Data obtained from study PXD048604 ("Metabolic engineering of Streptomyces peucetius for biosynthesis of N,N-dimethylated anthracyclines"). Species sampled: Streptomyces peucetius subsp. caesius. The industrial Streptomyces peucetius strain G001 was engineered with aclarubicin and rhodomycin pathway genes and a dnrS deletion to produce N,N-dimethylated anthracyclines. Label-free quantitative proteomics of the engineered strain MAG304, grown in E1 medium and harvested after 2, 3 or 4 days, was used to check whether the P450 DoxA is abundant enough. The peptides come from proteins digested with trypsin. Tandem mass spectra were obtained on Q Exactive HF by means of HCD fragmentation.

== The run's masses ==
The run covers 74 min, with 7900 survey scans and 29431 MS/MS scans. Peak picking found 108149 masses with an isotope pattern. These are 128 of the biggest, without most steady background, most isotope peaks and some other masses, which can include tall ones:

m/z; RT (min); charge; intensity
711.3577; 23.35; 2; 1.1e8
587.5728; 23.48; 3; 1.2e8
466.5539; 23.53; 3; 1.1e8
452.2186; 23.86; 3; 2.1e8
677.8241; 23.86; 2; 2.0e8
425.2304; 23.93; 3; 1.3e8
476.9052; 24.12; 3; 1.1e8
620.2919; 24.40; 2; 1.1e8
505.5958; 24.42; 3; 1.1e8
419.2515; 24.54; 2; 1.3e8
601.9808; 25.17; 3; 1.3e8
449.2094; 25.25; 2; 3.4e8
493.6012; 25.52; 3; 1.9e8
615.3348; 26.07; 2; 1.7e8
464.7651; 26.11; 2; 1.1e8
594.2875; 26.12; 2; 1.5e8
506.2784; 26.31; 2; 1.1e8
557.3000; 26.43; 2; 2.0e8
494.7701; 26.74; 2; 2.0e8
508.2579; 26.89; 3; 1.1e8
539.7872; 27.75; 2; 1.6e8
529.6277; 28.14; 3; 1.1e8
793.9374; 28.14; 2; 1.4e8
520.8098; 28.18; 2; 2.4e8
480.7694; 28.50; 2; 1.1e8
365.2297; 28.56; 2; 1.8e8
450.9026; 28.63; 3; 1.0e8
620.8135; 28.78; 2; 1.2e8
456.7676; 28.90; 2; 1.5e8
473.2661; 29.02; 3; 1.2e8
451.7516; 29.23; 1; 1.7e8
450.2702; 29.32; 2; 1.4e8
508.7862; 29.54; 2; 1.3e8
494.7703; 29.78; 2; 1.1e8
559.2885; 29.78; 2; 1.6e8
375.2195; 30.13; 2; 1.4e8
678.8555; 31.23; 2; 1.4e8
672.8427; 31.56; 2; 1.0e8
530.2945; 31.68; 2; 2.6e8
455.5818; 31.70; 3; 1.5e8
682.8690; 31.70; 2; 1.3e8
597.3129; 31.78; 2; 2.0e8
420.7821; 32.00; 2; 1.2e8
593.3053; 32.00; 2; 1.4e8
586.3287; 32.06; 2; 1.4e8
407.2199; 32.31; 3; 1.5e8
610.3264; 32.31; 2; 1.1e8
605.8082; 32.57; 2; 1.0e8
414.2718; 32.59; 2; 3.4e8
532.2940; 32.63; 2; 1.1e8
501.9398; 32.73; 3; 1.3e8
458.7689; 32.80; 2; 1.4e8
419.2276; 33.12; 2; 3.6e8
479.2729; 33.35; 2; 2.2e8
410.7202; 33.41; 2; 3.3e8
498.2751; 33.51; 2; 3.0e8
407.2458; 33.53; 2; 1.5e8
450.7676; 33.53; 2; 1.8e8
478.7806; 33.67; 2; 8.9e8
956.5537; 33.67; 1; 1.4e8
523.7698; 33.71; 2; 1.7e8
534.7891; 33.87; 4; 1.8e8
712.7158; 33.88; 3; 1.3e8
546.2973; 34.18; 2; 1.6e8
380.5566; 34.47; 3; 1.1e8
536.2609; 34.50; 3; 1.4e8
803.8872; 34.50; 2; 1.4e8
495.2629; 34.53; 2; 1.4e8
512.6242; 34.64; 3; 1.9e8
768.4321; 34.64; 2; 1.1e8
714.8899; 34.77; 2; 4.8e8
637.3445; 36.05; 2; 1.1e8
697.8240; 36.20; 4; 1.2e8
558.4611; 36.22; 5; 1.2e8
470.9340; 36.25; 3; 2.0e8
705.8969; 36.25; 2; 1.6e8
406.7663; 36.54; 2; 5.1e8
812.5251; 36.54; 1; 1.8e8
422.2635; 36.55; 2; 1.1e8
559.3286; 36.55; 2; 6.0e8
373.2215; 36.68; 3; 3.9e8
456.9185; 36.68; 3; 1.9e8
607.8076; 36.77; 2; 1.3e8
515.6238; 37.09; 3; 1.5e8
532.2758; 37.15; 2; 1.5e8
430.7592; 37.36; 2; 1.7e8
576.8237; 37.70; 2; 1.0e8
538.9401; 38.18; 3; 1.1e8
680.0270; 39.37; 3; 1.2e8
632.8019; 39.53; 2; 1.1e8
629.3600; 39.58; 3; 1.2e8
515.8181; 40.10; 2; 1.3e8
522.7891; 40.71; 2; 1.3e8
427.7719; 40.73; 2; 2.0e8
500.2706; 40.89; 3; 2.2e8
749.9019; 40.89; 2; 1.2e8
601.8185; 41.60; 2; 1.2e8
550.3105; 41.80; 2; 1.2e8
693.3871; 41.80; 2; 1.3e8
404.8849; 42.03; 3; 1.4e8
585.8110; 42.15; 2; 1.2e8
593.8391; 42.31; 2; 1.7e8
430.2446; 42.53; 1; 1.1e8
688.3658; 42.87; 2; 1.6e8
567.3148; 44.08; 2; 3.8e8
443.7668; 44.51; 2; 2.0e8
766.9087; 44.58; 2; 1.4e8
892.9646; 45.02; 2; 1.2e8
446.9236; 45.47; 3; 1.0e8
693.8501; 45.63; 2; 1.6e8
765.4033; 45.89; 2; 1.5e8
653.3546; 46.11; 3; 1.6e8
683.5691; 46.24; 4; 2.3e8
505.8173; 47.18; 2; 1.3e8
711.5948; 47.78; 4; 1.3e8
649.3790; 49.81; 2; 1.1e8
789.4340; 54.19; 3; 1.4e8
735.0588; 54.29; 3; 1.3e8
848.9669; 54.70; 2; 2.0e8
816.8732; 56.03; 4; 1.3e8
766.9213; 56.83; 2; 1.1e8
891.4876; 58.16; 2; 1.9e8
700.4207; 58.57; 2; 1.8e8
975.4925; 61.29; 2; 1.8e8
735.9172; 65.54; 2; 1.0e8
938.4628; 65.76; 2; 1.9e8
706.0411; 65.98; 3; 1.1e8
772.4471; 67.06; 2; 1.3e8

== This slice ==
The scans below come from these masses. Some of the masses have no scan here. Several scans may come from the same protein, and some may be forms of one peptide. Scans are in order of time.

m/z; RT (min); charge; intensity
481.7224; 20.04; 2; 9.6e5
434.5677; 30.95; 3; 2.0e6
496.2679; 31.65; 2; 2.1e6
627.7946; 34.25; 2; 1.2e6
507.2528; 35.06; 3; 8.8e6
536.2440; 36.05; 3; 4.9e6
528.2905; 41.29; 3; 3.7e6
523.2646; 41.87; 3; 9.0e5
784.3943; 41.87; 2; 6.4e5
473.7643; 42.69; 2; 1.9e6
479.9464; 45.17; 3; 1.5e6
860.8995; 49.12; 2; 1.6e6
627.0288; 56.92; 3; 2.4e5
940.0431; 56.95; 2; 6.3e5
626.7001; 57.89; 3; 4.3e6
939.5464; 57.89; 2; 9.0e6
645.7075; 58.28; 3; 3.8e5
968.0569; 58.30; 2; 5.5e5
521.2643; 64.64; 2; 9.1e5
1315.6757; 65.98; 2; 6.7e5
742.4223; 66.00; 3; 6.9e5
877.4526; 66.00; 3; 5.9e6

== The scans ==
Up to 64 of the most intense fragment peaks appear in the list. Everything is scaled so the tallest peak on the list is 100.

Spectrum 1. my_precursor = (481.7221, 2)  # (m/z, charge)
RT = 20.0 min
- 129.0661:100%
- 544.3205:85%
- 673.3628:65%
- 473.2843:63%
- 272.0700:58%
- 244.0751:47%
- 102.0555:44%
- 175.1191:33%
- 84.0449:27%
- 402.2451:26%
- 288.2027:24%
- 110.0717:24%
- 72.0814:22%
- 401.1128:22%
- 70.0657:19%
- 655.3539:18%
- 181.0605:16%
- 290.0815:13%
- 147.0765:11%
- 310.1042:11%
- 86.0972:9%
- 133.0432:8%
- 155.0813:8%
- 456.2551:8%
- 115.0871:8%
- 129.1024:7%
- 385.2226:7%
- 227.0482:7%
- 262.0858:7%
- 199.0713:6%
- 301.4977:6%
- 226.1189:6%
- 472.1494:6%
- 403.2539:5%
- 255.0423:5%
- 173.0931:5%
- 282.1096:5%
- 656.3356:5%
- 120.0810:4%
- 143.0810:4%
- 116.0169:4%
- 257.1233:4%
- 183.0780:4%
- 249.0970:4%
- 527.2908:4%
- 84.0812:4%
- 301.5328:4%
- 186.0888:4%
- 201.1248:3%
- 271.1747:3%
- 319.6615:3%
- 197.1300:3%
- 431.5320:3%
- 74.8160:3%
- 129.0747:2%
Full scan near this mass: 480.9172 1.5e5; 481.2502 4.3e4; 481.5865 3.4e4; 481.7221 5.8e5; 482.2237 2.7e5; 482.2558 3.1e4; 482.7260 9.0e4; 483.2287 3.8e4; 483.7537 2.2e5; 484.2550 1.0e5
Top hit: EC[+57.0215]EAANLR, 0.99
Labelled peaks:
175.1191 y1 +R
288.2027 y2 +L
402.2451 y3 +N
473.2843 y4 +A
544.3205 y5 +A
673.3628 y6 +E
290.0815 b2 +EC[+57.0215]
271.1747 y2-17
385.2226 y3-17
456.2551 y4-17
527.2908 y5-17
655.3539 y6-18
656.3356 y6-17
272.0700 b2-18
401.1128 b3-18
472.1494 b4-18
102.0555 a1
262.0858 a2
115.0871 int AA-28
143.0810 int AA
186.0888 int AN
257.1233 int AAN
84.0449 imm(E-18)
86.0972 imm(L/I)
133.0432 imm(C(cam))

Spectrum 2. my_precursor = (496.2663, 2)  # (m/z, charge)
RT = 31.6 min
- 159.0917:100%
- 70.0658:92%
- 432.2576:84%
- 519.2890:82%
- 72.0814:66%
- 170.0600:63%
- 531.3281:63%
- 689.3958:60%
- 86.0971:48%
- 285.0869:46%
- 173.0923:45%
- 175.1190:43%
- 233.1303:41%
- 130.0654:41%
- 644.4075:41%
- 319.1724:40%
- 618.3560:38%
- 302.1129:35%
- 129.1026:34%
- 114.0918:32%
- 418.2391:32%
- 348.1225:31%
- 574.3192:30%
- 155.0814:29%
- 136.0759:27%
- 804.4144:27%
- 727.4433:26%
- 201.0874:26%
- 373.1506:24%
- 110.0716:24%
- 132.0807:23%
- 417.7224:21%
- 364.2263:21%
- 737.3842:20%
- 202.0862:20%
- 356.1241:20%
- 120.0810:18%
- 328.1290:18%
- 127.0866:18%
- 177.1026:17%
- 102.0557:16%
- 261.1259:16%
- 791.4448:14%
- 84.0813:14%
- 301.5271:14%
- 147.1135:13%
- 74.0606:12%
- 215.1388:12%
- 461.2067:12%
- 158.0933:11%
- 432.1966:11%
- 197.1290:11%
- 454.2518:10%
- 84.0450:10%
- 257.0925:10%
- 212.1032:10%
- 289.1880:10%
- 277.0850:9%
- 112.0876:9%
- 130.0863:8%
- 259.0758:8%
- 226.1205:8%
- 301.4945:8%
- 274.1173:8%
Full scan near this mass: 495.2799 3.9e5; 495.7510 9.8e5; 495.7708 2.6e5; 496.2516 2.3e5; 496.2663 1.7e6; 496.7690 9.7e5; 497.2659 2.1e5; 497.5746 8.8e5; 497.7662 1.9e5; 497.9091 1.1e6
Top hit: [+42.0106]-M[+15.9949]SALIDKR, 0.99
From: M36 family metallopeptidase (OGH68_35575, A0ABY6IGW2)
Labelled peaks:
175.1190 y1 +R
418.2391 y3 +DK
531.3281 y4 +I
644.4075 y5 +L
277.0850 b2 +[+42.0106]-M[+15.9949]S
348.1225 b3 +A
461.2067 b4 +L
158.0933 y1-17
259.0758 b2-18
84.0813 imm(K-17)
86.0971 imm(L/I)
112.0876 imm(R-17)
Probable co-eluting peptide: WDAVTGSVR [z=2] - b2 302.1129, b3 373.1506, y5 519.2890, y6 618.3560, y7 689.3958

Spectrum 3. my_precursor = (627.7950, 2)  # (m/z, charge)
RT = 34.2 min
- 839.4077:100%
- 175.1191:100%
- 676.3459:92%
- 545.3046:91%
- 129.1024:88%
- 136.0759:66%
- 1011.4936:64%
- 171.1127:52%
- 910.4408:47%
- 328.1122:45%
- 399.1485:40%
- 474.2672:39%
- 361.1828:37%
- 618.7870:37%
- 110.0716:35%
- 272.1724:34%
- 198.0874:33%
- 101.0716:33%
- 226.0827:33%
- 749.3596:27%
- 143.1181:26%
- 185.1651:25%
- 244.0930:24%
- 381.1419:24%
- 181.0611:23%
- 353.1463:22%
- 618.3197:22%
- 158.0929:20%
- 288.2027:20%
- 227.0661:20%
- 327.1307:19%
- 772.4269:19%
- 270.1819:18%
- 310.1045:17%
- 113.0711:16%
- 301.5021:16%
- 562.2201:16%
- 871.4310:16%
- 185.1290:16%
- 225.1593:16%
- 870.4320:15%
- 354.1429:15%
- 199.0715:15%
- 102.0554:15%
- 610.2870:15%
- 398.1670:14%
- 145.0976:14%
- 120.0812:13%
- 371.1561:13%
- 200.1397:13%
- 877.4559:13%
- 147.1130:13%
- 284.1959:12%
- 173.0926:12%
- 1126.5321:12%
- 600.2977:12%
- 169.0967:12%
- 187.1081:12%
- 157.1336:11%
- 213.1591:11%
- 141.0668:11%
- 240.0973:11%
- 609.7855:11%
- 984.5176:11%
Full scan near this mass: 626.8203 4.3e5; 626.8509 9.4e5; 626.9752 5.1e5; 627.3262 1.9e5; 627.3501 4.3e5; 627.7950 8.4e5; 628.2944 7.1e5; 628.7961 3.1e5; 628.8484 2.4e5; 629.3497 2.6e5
Top hit: QDTAYMAIGER, 0.99
From: Methionine synthase (metH, A0ABY6I2M6)
Labelled peaks:
175.1191 y1 +R
361.1828 y3 +GE
474.2672 y4 +I
545.3046 y5 +A
676.3459 y6 +M
839.4077 y7 +Y
910.4408 y8 +A
1011.4936 y9 +T
244.0930 b2 +QD
158.0929 y1-17
226.0827 b2-18
227.0661 b2-17
327.1307 b3-18
328.1122 b3-17
398.1670 b4-18
399.1485 b4-17
562.2201 b5-17
101.0716 a1
618.7870 prec-18^2
143.1181 int IG-28
145.0976 int TA-28
157.1336 int AI-28
171.1127 int IG
173.0926 int TA
185.1290 int AI
102.0554 imm(E)
136.0759 imm(Y)

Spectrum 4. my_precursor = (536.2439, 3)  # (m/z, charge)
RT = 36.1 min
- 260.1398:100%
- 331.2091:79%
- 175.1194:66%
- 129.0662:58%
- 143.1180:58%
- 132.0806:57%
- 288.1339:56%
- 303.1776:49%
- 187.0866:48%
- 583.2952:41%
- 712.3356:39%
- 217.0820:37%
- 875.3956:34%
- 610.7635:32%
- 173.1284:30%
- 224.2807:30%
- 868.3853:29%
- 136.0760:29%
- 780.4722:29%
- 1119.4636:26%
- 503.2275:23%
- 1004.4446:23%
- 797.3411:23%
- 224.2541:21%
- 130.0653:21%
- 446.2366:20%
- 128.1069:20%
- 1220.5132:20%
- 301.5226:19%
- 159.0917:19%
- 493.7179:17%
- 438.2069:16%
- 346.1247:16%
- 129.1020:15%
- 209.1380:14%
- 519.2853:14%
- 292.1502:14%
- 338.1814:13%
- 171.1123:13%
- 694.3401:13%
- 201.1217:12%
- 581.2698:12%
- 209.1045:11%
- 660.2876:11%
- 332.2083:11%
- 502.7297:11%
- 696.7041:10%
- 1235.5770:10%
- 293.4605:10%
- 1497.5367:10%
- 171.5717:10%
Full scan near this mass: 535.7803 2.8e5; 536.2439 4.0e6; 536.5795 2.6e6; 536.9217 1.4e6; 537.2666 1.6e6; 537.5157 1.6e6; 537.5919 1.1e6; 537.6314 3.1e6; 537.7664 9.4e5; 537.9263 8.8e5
Top hit: TWVTDEYEHDGVR, 0.99
Labelled peaks:
175.1194 y1 +R
331.2091 y3 +GV
446.2366 y4 +D
583.2952 y5 +H
292.1502 y5^2
712.3356 y6 +E
875.3956 y7 +Y
438.2069 y7^2
1004.4446 y8 +E
502.7297 y8^2
1119.4636 y9 +D
1220.5132 y10 +T
610.7635 y10^2
660.2876 y11^2 +V
288.1339 b2 +TW
694.3401 y6-18
493.7179 y8-18^2
260.1398 a2
173.1284 int VT-28
201.1217 int VT
217.0820 int TD
346.1247 int TDE
136.0760 imm(Y)
159.0917 imm(W)

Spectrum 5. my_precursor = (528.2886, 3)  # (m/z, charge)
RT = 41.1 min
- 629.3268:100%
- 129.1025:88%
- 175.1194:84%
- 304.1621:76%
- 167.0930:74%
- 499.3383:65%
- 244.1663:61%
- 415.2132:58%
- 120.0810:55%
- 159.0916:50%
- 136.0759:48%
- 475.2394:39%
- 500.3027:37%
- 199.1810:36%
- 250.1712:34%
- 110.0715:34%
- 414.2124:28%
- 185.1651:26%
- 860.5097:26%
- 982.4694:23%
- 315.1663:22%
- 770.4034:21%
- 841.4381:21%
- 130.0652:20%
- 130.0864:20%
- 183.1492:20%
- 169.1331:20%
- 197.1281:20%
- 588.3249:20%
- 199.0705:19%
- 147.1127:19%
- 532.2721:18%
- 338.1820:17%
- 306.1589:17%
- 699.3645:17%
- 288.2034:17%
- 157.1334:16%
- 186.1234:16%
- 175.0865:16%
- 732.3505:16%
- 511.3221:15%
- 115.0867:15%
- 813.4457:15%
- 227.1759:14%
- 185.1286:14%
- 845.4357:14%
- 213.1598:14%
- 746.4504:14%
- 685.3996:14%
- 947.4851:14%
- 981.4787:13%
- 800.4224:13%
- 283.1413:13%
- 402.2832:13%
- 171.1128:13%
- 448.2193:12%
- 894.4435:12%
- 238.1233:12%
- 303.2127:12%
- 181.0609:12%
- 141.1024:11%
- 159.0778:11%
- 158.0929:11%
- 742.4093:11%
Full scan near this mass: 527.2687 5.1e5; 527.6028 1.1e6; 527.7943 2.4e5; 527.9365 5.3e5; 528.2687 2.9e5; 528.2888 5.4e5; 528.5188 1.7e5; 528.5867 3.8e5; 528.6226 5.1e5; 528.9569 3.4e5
Top hit: AGKAEELAALPLDER, 0.99
From: Methionine synthase (metH, A0ABY6I2M6)
Labelled peaks:
175.1194 y1 +R
304.1621 y2 +E
532.2721 y4 +LD
629.3268 y5 +P
315.1663 y5^2
742.4093 y6 +L
813.4457 y7 +A
699.3645 b7
770.4034 b8 +A
841.4381 b9 +A
158.0929 y1-17
306.1589 y5-18^2
120.0810 b3-18^2

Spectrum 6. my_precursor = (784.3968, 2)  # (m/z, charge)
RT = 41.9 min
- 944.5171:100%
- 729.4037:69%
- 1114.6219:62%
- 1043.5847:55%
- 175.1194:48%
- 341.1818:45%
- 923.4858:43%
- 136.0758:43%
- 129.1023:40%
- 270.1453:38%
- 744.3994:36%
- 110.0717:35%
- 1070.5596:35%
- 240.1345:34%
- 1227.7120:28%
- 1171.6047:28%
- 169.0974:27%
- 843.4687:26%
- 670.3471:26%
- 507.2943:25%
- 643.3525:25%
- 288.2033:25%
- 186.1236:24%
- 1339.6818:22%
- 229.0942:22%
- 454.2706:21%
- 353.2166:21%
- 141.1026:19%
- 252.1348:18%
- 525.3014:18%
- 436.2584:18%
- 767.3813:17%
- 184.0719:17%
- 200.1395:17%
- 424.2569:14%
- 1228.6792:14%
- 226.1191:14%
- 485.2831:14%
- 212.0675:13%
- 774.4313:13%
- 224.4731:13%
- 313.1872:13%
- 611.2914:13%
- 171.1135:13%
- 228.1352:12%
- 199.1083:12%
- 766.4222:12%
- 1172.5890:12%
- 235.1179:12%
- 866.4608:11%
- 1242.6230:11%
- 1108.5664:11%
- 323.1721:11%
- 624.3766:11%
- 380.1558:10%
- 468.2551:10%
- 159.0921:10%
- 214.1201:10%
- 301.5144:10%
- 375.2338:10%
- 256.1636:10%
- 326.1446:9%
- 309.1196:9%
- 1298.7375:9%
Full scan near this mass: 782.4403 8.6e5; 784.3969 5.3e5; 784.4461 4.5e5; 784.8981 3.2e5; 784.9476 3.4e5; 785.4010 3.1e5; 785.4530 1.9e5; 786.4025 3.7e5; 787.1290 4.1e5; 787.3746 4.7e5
Top hit: NNPATFGHPAWSLR, 0.99
From: DUF962 domain-containing protein (OGH68_05680, A0ABY6I1Z6)
Labelled peaks:
175.1194 y1 +R
288.2033 y2 +L
375.2338 y3 +S
729.4037 y6 +PAW
866.4608 y7 +H
923.4858 y8 +G
1070.5596 y9 +F
1171.6047 y10 +T
1242.6230 y11 +A
1339.6818 y12 +P
670.3471 y12^2
229.0942 b2 +NN
326.1446 b3 +P
212.0675 b2-17
309.1196 b3-17
380.1558 b4-17
252.1348 int PAT-18
270.1453 int PAT
611.2914 int PATFGH
110.0717 imm(H)
159.0921 imm(W)

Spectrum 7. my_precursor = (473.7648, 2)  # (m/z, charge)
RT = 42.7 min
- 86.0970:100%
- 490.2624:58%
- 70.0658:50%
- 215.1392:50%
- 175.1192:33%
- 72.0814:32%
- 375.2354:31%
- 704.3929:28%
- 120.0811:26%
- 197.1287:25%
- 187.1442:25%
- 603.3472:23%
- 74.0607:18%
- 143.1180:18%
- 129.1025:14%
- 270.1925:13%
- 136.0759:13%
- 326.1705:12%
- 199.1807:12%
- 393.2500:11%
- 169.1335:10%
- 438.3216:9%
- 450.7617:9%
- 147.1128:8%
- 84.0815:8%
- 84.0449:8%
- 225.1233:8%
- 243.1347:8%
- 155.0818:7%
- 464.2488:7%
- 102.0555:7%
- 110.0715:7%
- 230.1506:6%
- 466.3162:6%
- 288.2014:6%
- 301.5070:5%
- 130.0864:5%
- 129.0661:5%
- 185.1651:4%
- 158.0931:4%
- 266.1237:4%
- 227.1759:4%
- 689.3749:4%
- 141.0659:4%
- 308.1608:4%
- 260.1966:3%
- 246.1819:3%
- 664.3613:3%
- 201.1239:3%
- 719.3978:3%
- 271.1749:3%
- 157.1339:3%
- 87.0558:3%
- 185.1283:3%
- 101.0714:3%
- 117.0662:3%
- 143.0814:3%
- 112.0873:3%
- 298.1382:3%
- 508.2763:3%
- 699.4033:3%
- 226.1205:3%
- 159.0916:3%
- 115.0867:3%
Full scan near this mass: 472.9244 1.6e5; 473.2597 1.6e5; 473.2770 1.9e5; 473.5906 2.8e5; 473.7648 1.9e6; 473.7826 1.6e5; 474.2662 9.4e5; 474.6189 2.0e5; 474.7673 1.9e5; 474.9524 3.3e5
Top hit: ELTLDSLR, 0.99
Labelled peaks:
175.1192 y1 +R
288.2014 y2 +L
375.2354 y3 +S
490.2624 y4 +D
603.3472 y5 +L
704.3929 y6 +T
243.1347 b2 +EL
158.0931 y1-17
270.1925 y2-18
271.1749 y2-17
225.1233 b2-18
326.1705 b3-18
102.0555 a1
215.1392 a2
201.1239 int SL
74.0607 imm(T)
84.0449 imm(E-18)
86.0970 imm(L/I)
112.0873 imm(R-17)

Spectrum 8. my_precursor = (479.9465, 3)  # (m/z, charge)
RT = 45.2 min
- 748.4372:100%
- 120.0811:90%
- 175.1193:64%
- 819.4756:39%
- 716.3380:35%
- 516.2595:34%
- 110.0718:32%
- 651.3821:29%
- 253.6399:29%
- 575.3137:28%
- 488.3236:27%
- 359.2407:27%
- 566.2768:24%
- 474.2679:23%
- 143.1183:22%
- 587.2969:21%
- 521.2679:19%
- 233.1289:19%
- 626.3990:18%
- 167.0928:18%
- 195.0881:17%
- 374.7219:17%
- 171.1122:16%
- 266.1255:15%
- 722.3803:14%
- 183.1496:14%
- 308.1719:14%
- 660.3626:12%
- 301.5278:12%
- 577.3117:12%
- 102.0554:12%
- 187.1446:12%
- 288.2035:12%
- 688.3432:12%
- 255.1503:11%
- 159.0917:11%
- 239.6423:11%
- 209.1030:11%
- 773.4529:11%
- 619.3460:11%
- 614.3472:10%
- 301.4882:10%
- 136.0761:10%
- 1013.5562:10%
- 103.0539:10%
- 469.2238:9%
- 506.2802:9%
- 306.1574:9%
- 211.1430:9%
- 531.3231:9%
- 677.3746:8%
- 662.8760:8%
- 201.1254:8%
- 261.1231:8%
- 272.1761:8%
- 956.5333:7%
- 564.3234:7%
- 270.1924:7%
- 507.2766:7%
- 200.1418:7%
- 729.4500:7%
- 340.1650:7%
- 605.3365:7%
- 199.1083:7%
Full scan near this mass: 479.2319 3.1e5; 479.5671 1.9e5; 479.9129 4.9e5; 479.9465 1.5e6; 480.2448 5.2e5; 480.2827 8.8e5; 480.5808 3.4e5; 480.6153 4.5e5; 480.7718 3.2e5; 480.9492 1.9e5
Top hit: LPTLGHAPYTVLR, 0.99
From: Methionine synthase (metH, A0ABY6I2M6)
Labelled peaks:
175.1193 y1 +R
288.2035 y2 +L
488.3236 y4 +TV
651.3821 y5 +Y
748.4372 y6 +P
374.7219 y6^2
819.4756 y7 +A
956.5333 y8 +H
1013.5562 y9 +G
507.2766 y9^2
614.3472 y11^2 +TL
662.8760 y12^2 +P
211.1430 b2 +LP
605.3365 y11-18^2
183.1496 a2
474.2679 prec-17^3
266.1255 int GHA
306.1574 int HAP
308.1719 int LGH
469.2238 int HAPY
577.3117 int PTLGHA
110.0718 imm(H)
136.0761 imm(Y)
Probable co-eluting peptide: RLMDAEFTDALR [z=3] - b2 270.1924, y3 359.2407, b4 516.2595, y5 575.3137, b5 587.2969, b6 716.3380, y6 722.3803

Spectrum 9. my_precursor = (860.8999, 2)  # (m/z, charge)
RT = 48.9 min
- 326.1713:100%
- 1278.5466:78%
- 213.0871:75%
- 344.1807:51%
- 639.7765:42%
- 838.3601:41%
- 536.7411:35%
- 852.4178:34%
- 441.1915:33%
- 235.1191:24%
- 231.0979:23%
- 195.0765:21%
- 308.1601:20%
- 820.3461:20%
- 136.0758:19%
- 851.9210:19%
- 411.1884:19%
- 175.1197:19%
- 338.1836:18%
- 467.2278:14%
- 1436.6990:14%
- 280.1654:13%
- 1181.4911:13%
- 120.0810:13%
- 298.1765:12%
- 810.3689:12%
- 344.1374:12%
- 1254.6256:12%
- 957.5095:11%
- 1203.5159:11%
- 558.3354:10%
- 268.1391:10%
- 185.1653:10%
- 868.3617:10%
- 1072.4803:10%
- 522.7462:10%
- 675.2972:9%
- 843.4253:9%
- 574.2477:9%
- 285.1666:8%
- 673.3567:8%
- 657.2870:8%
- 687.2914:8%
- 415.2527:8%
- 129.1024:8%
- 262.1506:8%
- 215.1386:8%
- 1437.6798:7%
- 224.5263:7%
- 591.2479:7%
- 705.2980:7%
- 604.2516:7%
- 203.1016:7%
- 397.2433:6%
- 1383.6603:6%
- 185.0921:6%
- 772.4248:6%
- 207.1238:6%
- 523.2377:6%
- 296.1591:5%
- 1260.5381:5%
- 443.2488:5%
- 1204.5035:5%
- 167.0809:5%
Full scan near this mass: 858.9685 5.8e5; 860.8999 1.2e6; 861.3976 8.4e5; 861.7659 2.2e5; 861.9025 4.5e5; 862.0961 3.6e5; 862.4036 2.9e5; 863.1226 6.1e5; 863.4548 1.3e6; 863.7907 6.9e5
Top hit: ETLVPPTDYTYPHMG, 0.99
Labelled peaks:
344.1374 y3 +HMG
441.1915 y4 +P
604.2516 y5 +Y
705.2980 y6 +T
868.3617 y7 +Y
1181.4911 y10 +PTD
591.2479 y10^2
1278.5466 y11 +P
639.7765 y11^2
231.0979 b2 +ET
344.1807 b3 +L
443.2488 b4 +V
687.2914 y6-18
1260.5381 y11-18
213.0871 b2-18
326.1713 b3-18
203.1016 a2
415.2527 a4
207.1238 int PH-28
215.1386 int TL
235.1191 int PH
296.1591 int PPT
411.1884 int PPTD
574.2477 int PPTDY
675.2972 int PPTDYT
136.0758 imm(Y)

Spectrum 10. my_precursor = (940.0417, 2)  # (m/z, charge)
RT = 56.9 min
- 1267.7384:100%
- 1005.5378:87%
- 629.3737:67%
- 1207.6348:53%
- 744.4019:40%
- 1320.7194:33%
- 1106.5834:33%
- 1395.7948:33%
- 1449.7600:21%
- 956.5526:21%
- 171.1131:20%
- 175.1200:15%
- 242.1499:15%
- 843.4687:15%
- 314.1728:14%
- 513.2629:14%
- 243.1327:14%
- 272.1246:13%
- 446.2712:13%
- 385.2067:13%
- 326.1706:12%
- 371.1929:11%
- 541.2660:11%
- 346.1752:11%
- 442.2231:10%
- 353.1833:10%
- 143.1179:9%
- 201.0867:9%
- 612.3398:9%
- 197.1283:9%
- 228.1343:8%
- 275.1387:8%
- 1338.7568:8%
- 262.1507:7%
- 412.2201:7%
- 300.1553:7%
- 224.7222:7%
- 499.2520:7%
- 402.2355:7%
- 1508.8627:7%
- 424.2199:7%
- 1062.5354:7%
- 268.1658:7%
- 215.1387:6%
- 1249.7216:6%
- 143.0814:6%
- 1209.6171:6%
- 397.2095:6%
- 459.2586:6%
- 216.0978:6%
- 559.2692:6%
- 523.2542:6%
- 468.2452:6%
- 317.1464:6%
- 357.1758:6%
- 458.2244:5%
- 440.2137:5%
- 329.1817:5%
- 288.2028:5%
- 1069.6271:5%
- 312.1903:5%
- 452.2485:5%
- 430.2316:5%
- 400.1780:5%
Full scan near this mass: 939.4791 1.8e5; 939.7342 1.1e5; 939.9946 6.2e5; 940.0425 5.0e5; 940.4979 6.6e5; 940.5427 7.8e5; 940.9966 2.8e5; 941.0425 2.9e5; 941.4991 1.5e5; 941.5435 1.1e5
Top hit: VAAELGAPTILVN[+0.9840]NAGVLR, 0.99
Labelled peaks:
175.1200 y1 +R
288.2028 y2 +L
629.3737 y6
744.4019 y7 +N[+0.9840]
843.4687 y8 +V
956.5526 y9 +L
1069.6271 y10 +I
1267.7384 y12 +PT
1395.7948 y14 +GA
171.1131 b2 +VA
242.1499 b3 +A
371.1929 b4 +E
612.3398 b7 +LGA
1249.7216 y12-18
353.1833 b4-18
143.1179 a2
143.0814 int AA
197.1283 int TI-18
201.0867 int AE
215.1387 int TI
228.1343 int AGV
243.1327 int EL
272.1246 int AAE
300.1553 int ELG
312.1903 int PTI
314.1728 int AEL
385.2067 int AAEL

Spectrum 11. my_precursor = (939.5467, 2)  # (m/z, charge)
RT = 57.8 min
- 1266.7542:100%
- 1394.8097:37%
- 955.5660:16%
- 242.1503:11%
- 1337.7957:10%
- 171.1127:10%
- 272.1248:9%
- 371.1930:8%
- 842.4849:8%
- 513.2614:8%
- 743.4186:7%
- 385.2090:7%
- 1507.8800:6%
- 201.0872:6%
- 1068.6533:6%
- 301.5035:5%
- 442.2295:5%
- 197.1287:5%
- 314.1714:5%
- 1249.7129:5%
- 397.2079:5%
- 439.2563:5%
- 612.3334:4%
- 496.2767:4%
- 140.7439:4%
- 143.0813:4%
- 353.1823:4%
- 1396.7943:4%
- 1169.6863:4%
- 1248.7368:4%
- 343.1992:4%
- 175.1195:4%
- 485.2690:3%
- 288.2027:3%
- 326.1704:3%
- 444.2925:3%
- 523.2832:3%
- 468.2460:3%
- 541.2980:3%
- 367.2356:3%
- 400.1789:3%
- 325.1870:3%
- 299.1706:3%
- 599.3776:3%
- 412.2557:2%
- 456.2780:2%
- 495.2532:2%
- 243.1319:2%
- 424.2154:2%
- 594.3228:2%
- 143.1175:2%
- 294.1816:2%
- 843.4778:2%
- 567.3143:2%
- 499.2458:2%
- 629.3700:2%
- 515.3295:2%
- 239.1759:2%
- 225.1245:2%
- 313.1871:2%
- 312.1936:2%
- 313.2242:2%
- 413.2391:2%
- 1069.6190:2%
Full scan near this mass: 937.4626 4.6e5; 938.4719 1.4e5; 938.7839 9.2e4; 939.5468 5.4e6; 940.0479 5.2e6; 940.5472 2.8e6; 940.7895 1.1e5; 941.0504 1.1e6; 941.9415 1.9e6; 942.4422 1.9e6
Against scan 10, the neutral mass is about 0.99 Da lighter. Recurring here: scan 10's b2, b3, b4, b7, y1, y2 and y6. Shifted by that mass: that scan's y7 to 743.4186, y8 to 842.4849, y9 to 955.5660, y10 to 1068.6533, y12 to 1266.7542.
Top hit: VAAELGAPTILVNNAGVLR, 0.99
Labelled peaks:
175.1195 y1 +R
288.2027 y2 +L
444.2925 y4 +GV
515.3295 y5 +A
629.3700 y6 +N
743.4186 y7 +N
842.4849 y8 +V
955.5660 y9 +L
1068.6533 y10 +I
1169.6863 y11 +T
1266.7542 y12 +P
1337.7957 y13 +A
1394.8097 y14 +G
1507.8800 y15 +L
171.1127 b2 +VA
242.1503 b3 +A
371.1930 b4 +E
541.2980 b6 +LG
612.3334 b7 +A
1249.7129 b13
1248.7368 y12-18
353.1823 b4-18
523.2832 b6-18
594.3228 b7-18
143.1175 a2
343.1992 a4
143.0813 int AA
201.0872 int AE
225.1245 int EL-18
243.1319 int EL
272.1248 int AAE
294.1816 int PTI-18
312.1936 int PTI
314.1714 int AEL
385.2090 int AAEL

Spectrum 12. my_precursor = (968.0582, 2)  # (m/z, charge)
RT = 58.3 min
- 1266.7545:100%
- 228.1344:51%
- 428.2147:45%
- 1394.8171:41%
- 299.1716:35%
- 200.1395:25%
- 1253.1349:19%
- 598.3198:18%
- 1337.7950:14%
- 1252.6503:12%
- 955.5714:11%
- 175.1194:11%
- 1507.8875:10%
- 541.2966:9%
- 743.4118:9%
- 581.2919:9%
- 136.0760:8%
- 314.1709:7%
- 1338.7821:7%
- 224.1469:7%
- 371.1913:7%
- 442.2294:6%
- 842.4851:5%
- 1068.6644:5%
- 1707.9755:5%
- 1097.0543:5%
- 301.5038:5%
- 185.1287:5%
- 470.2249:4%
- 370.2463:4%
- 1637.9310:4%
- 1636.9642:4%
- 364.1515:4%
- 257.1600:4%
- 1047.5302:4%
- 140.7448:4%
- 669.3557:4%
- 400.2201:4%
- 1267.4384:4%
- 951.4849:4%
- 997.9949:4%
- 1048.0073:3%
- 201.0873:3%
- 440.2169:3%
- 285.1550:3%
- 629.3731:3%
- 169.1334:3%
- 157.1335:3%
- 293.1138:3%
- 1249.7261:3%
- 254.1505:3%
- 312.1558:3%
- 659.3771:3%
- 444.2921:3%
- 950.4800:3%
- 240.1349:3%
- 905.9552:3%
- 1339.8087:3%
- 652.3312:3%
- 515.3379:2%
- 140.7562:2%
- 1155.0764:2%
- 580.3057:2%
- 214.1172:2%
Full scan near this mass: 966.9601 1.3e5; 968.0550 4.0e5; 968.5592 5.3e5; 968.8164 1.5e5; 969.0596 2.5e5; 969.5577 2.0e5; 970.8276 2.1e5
Compared with scan 11, the neutral mass is about 57.02 Da heavier. The peaks in common include that scan's y7, y8, y9, y10, y12, y13, y14 and y15. Moved by the same mass: scan 11's b2 to 228.1344, b3 to 299.1716, b4 to 428.2147, b6 to 598.3198, b7 to 669.3557.
Top hit: [+57.0215]-VAAELGAPTILVNNAGVLR, 0.70
Labelled peaks:
175.1194 y1 +R
444.2921 y4 +GVL
515.3379 y5 +A
629.3731 y6 +N
743.4118 y7 +N
842.4851 y8 +V
955.5714 y9 +L
1068.6644 y10 +I
1266.7545 y12 +PT
1337.7950 y13 +A
1394.8171 y14 +G
1507.8875 y15 +L
1707.9755 y17 +AE
228.1344 b2 +[+57.0215]-VA
299.1716 b3 +A
428.2147 b4 +E
541.2966 b5 +L
598.3198 b6 +G
669.3557 b7 +A
370.2463 y3-17
1249.7261 y12-17
580.3057 b6-18
200.1395 a2
400.2201 a4
201.0873 int AE
214.1172 int VN
314.1709 int AEL
371.1913 int AELG

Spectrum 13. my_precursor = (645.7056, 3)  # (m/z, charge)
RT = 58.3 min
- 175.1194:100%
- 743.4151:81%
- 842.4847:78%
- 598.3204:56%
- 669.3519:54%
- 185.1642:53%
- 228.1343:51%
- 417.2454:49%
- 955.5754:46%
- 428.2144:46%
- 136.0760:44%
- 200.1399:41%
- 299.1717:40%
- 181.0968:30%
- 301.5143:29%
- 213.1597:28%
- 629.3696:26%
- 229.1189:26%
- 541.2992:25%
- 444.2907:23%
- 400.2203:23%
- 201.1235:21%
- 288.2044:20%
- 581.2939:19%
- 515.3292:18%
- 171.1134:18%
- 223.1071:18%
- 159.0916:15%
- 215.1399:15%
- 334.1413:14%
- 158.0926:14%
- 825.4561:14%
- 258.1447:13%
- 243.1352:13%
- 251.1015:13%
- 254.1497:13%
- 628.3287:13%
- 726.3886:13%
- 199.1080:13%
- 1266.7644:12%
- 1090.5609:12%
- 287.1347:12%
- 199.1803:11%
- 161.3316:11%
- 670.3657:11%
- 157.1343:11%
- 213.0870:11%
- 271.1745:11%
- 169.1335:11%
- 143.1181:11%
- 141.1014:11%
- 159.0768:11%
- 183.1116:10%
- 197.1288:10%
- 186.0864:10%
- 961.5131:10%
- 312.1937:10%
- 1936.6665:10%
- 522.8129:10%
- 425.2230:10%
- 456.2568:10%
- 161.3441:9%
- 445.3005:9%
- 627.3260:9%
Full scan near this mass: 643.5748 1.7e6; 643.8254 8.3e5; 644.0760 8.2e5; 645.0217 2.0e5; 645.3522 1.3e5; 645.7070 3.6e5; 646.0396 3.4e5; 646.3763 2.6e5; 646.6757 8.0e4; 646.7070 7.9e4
Relative to scan 11, the neutral mass is about 57.02 Da heavier. Recurring here: that scan's y2, y4, y5, y6, y7, y8, y9 and y12. Shifted by that mass: scan 11's b2 to 228.1343, b3 to 299.1717, b4 to 428.2144, b6 to 598.3204, b7 to 669.3519.
Top hit: [+57.0215]-VAAELGAPTILVNNAGVLR, 0.75
Labelled peaks:
175.1194 y1 +R
288.2044 y2 +L
444.2907 y4 +GV
515.3292 y5 +A
629.3696 y6 +N
743.4151 y7 +N
842.4847 y8 +V
955.5754 y9 +L
1266.7644 y12 +PTI
228.1343 b2 +[+57.0215]-VA
299.1717 b3 +A
428.2144 b4 +E
541.2992 b5 +L
598.3204 b6 +G
669.3519 b7 +A
158.0926 y1-17
726.3886 y7-17
825.4561 y8-17
200.1399 a2
271.1745 a3
400.2203 a4
143.1181 int LG-28
171.1134 int LG
181.0968 int PT-18
185.1642 int LV-28
186.0864 int NA
197.1288 int TI-18
199.1080 int PT
213.1597 int LV
215.1399 int TI
243.1352 int EL
312.1937 int PTI

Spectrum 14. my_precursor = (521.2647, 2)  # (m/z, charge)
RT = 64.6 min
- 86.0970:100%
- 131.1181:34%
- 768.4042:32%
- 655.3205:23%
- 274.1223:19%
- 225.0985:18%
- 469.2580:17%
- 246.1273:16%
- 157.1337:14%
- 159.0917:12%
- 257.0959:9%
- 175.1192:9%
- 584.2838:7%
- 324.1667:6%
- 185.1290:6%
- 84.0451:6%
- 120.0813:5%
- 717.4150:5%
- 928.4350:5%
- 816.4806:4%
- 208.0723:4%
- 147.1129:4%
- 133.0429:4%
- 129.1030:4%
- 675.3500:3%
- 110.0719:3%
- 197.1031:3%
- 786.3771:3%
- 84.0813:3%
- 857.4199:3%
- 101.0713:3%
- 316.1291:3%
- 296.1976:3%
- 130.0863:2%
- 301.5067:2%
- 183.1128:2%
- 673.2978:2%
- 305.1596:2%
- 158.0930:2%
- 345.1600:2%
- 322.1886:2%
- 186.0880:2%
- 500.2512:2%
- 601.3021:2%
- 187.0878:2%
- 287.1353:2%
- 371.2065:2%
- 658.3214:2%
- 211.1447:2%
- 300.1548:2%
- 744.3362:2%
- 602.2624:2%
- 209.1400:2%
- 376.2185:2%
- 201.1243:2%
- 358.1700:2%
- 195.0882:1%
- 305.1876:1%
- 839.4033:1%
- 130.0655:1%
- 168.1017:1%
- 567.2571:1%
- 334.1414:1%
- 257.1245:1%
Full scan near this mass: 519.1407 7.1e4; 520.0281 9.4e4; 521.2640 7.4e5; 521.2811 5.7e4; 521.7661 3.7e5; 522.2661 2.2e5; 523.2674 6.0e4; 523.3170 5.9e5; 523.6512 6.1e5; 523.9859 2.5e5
Top hit: LC[+57.0215]LADFFR, 0.99
From: Methionine synthase (metH, A0ABY6I2M6)
Labelled peaks:
175.1192 y1 +R
322.1886 y2 +F
469.2580 y3 +F
584.2838 y4 +D
655.3205 y5 +A
768.4042 y6 +L
928.4350 y7 +C[+57.0215]
274.1223 b2 +LC[+57.0215]
158.0930 y1-17
305.1596 y2-17
567.2571 y4-17
246.1273 a2
157.1337 int LA-28
185.1290 int LA
300.1548 int LAD
334.1414 int ADF
345.1600 int C[+57.0215]LA
86.0970 imm(L/I)
120.0813 imm(F)
133.0429 imm(C(cam))

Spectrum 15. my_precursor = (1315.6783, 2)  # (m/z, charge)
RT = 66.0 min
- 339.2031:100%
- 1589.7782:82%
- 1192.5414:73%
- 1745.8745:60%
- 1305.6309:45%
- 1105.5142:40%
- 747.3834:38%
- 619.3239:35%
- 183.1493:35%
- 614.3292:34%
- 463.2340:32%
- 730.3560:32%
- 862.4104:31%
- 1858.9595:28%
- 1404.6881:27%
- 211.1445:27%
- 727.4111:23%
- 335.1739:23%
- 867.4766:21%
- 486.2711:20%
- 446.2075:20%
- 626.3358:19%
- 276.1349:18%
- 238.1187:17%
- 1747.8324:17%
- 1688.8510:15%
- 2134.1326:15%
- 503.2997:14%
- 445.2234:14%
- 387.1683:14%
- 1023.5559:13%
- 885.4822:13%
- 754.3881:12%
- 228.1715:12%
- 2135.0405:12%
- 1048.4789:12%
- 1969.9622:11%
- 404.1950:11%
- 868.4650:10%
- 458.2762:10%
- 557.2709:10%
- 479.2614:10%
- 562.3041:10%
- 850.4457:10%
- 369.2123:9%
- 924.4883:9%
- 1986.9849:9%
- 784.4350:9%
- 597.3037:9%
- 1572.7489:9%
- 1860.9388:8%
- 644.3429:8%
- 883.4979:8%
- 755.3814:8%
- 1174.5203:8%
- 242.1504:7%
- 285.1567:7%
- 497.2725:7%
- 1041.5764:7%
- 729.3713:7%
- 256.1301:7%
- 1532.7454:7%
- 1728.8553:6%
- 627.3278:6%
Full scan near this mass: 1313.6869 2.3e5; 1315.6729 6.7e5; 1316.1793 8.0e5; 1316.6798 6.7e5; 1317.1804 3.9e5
Top hit: GTPLQFQLGVGQVISGWDQGVQGMK, 0.99
Labelled peaks:
335.1739 y3 +GMK
463.2340 y4 +Q
562.3041 y5 +V
619.3239 y6 +G
747.3834 y7 +Q
862.4104 y8 +D
1048.4789 y9 +W
1105.5142 y10 +G
1192.5414 y11 +S
1305.6309 y12 +I
1404.6881 y13 +V
1532.7454 y14 +Q
1589.7782 y15 +G
1688.8510 y16 +V
1745.8745 y17 +G
1858.9595 y18 +L
1986.9849 y19 +Q
256.1301 b3 +GTP
369.2123 b4 +L
497.2725 b5 +Q
644.3429 b6 +F
885.4822 b8 +QL
1041.5764 b10 +GV
445.2234 y4-18
446.2075 y4-17
730.3560 y7-17
1174.5203 y11-18
1572.7489 y15-17
1728.8553 y17-17
1969.9622 y19-17
238.1187 b3-18
479.2614 b5-18
626.3358 b6-18
754.3881 b7-18
755.3814 b7-17
867.4766 b8-18
868.4650 b8-17
924.4883 b9-18
1023.5559 b10-18
183.1493 int PL-28
211.1445 int PL
242.1504 int LQ
276.1349 int QF
285.1567 int VGQ
339.2031 int PLQ
404.1950 int QFQ
486.2711 int PLQF
614.3292 int PLQFQ
727.4111 int PLQFQL

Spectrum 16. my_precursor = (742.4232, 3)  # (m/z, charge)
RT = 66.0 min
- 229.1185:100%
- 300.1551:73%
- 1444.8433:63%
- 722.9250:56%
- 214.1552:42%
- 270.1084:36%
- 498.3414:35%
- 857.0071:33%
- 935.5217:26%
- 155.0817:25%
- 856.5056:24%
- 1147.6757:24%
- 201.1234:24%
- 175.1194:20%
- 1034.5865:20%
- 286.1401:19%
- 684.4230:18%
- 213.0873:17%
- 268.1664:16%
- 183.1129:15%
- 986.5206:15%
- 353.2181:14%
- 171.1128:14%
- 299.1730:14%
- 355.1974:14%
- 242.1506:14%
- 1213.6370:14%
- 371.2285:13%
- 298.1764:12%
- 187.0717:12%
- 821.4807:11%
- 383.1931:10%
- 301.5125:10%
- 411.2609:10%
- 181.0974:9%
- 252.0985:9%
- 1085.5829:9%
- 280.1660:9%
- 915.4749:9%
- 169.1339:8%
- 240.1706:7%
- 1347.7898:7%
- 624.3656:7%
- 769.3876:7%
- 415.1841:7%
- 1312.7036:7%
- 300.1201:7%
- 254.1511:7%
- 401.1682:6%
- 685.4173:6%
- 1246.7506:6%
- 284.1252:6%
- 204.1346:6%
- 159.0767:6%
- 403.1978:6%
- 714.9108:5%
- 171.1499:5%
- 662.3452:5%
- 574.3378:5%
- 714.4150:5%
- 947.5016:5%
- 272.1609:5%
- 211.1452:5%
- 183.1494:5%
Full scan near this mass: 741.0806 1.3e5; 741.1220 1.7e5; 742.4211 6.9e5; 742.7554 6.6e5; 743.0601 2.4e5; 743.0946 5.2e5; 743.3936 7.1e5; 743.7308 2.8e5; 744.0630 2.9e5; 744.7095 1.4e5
Top hit: LDAVDPGLPTVLVNHWPLLR, 0.99
Labelled peaks:
175.1194 y1 +R
498.3414 y4 +PLL
684.4230 y5 +W
821.4807 y6 +H
935.5217 y7 +N
1034.5865 y8 +V
1147.6757 y9 +L
574.3378 y9^2
1246.7506 y10 +V
1347.7898 y11 +T
1444.8433 y12 +P
722.9250 y12^2
856.5056 y15^2 +PGL
229.1185 b2 +LD
300.1551 b3 +A
714.4150 y12-17^2
201.1234 a2
272.1609 a3
155.0817 int PG
159.0767 int DA-28
171.1128 int AV
183.1494 int LP-28
187.0717 int DA
211.1452 int LP
213.0873 int DP
268.1664 int PGL
270.1084 int DPG
280.1660 int PTV-18
286.1401 int DAV
298.1764 int PTV
383.1931 int AVDP
401.1682 int DAVD
411.2609 int LPTV
714.9108 y12-17^2 isotope
857.0071 y15^2 isotope

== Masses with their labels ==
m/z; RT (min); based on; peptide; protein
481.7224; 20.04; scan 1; EC[+57.0215]EAANLR; -
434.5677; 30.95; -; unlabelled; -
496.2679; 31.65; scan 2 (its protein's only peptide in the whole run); [+42.0106]-M[+15.9949]SALIDKR; M36 family metallopeptidase (A0ABY6IGW2) (rests on one peptide)
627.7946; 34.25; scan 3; QDTAYMAIGER; metH
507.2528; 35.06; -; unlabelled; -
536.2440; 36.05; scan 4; TWVTDEYEHDGVR; -
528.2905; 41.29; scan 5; AGKAEELAALPLDER; metH
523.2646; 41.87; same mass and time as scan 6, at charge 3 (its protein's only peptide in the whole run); NNPATFGHPAWSLR; DUF962 domain-containing protein (A0ABY6I1Z6) (rests on one peptide)
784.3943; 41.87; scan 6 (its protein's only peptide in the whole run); NNPATFGHPAWSLR; DUF962 domain-containing protein (A0ABY6I1Z6) (rests on one peptide)
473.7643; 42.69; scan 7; ELTLDSLR; -
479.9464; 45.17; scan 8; LPTLGHAPYTVLR; metH
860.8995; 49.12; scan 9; ETLVPPTDYTYPHMG; -
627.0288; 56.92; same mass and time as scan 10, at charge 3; VAAELGAPTILVN[+0.9840]NAGVLR; -
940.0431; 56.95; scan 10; VAAELGAPTILVN[+0.9840]NAGVLR; -
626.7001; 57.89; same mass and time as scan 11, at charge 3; VAAELGAPTILVNNAGVLR; -
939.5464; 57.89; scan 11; VAAELGAPTILVNNAGVLR; -
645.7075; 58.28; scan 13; [+57.0215]-VAAELGAPTILVNNAGVLR (uncertain); -
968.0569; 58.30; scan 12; [+57.0215]-VAAELGAPTILVNNAGVLR (uncertain); -
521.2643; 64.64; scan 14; LC[+57.0215]LADFFR; metH
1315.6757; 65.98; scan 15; GTPLQFQLGVGQVISGWDQGVQGMK; -
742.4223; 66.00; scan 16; LDAVDPGLPTVLVNHWPLLR; -
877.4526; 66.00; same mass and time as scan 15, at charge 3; GTPLQFQLGVGQVISGWDQGVQGMK; -

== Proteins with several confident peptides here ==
- Scans 3, 5, 8 and 14: 4 peptides of Methionine synthase (metH, A0ABY6I2M6). These scans cover residues 139-151, 345-355, 639-653 and 1020-1027 of its 1170 residues.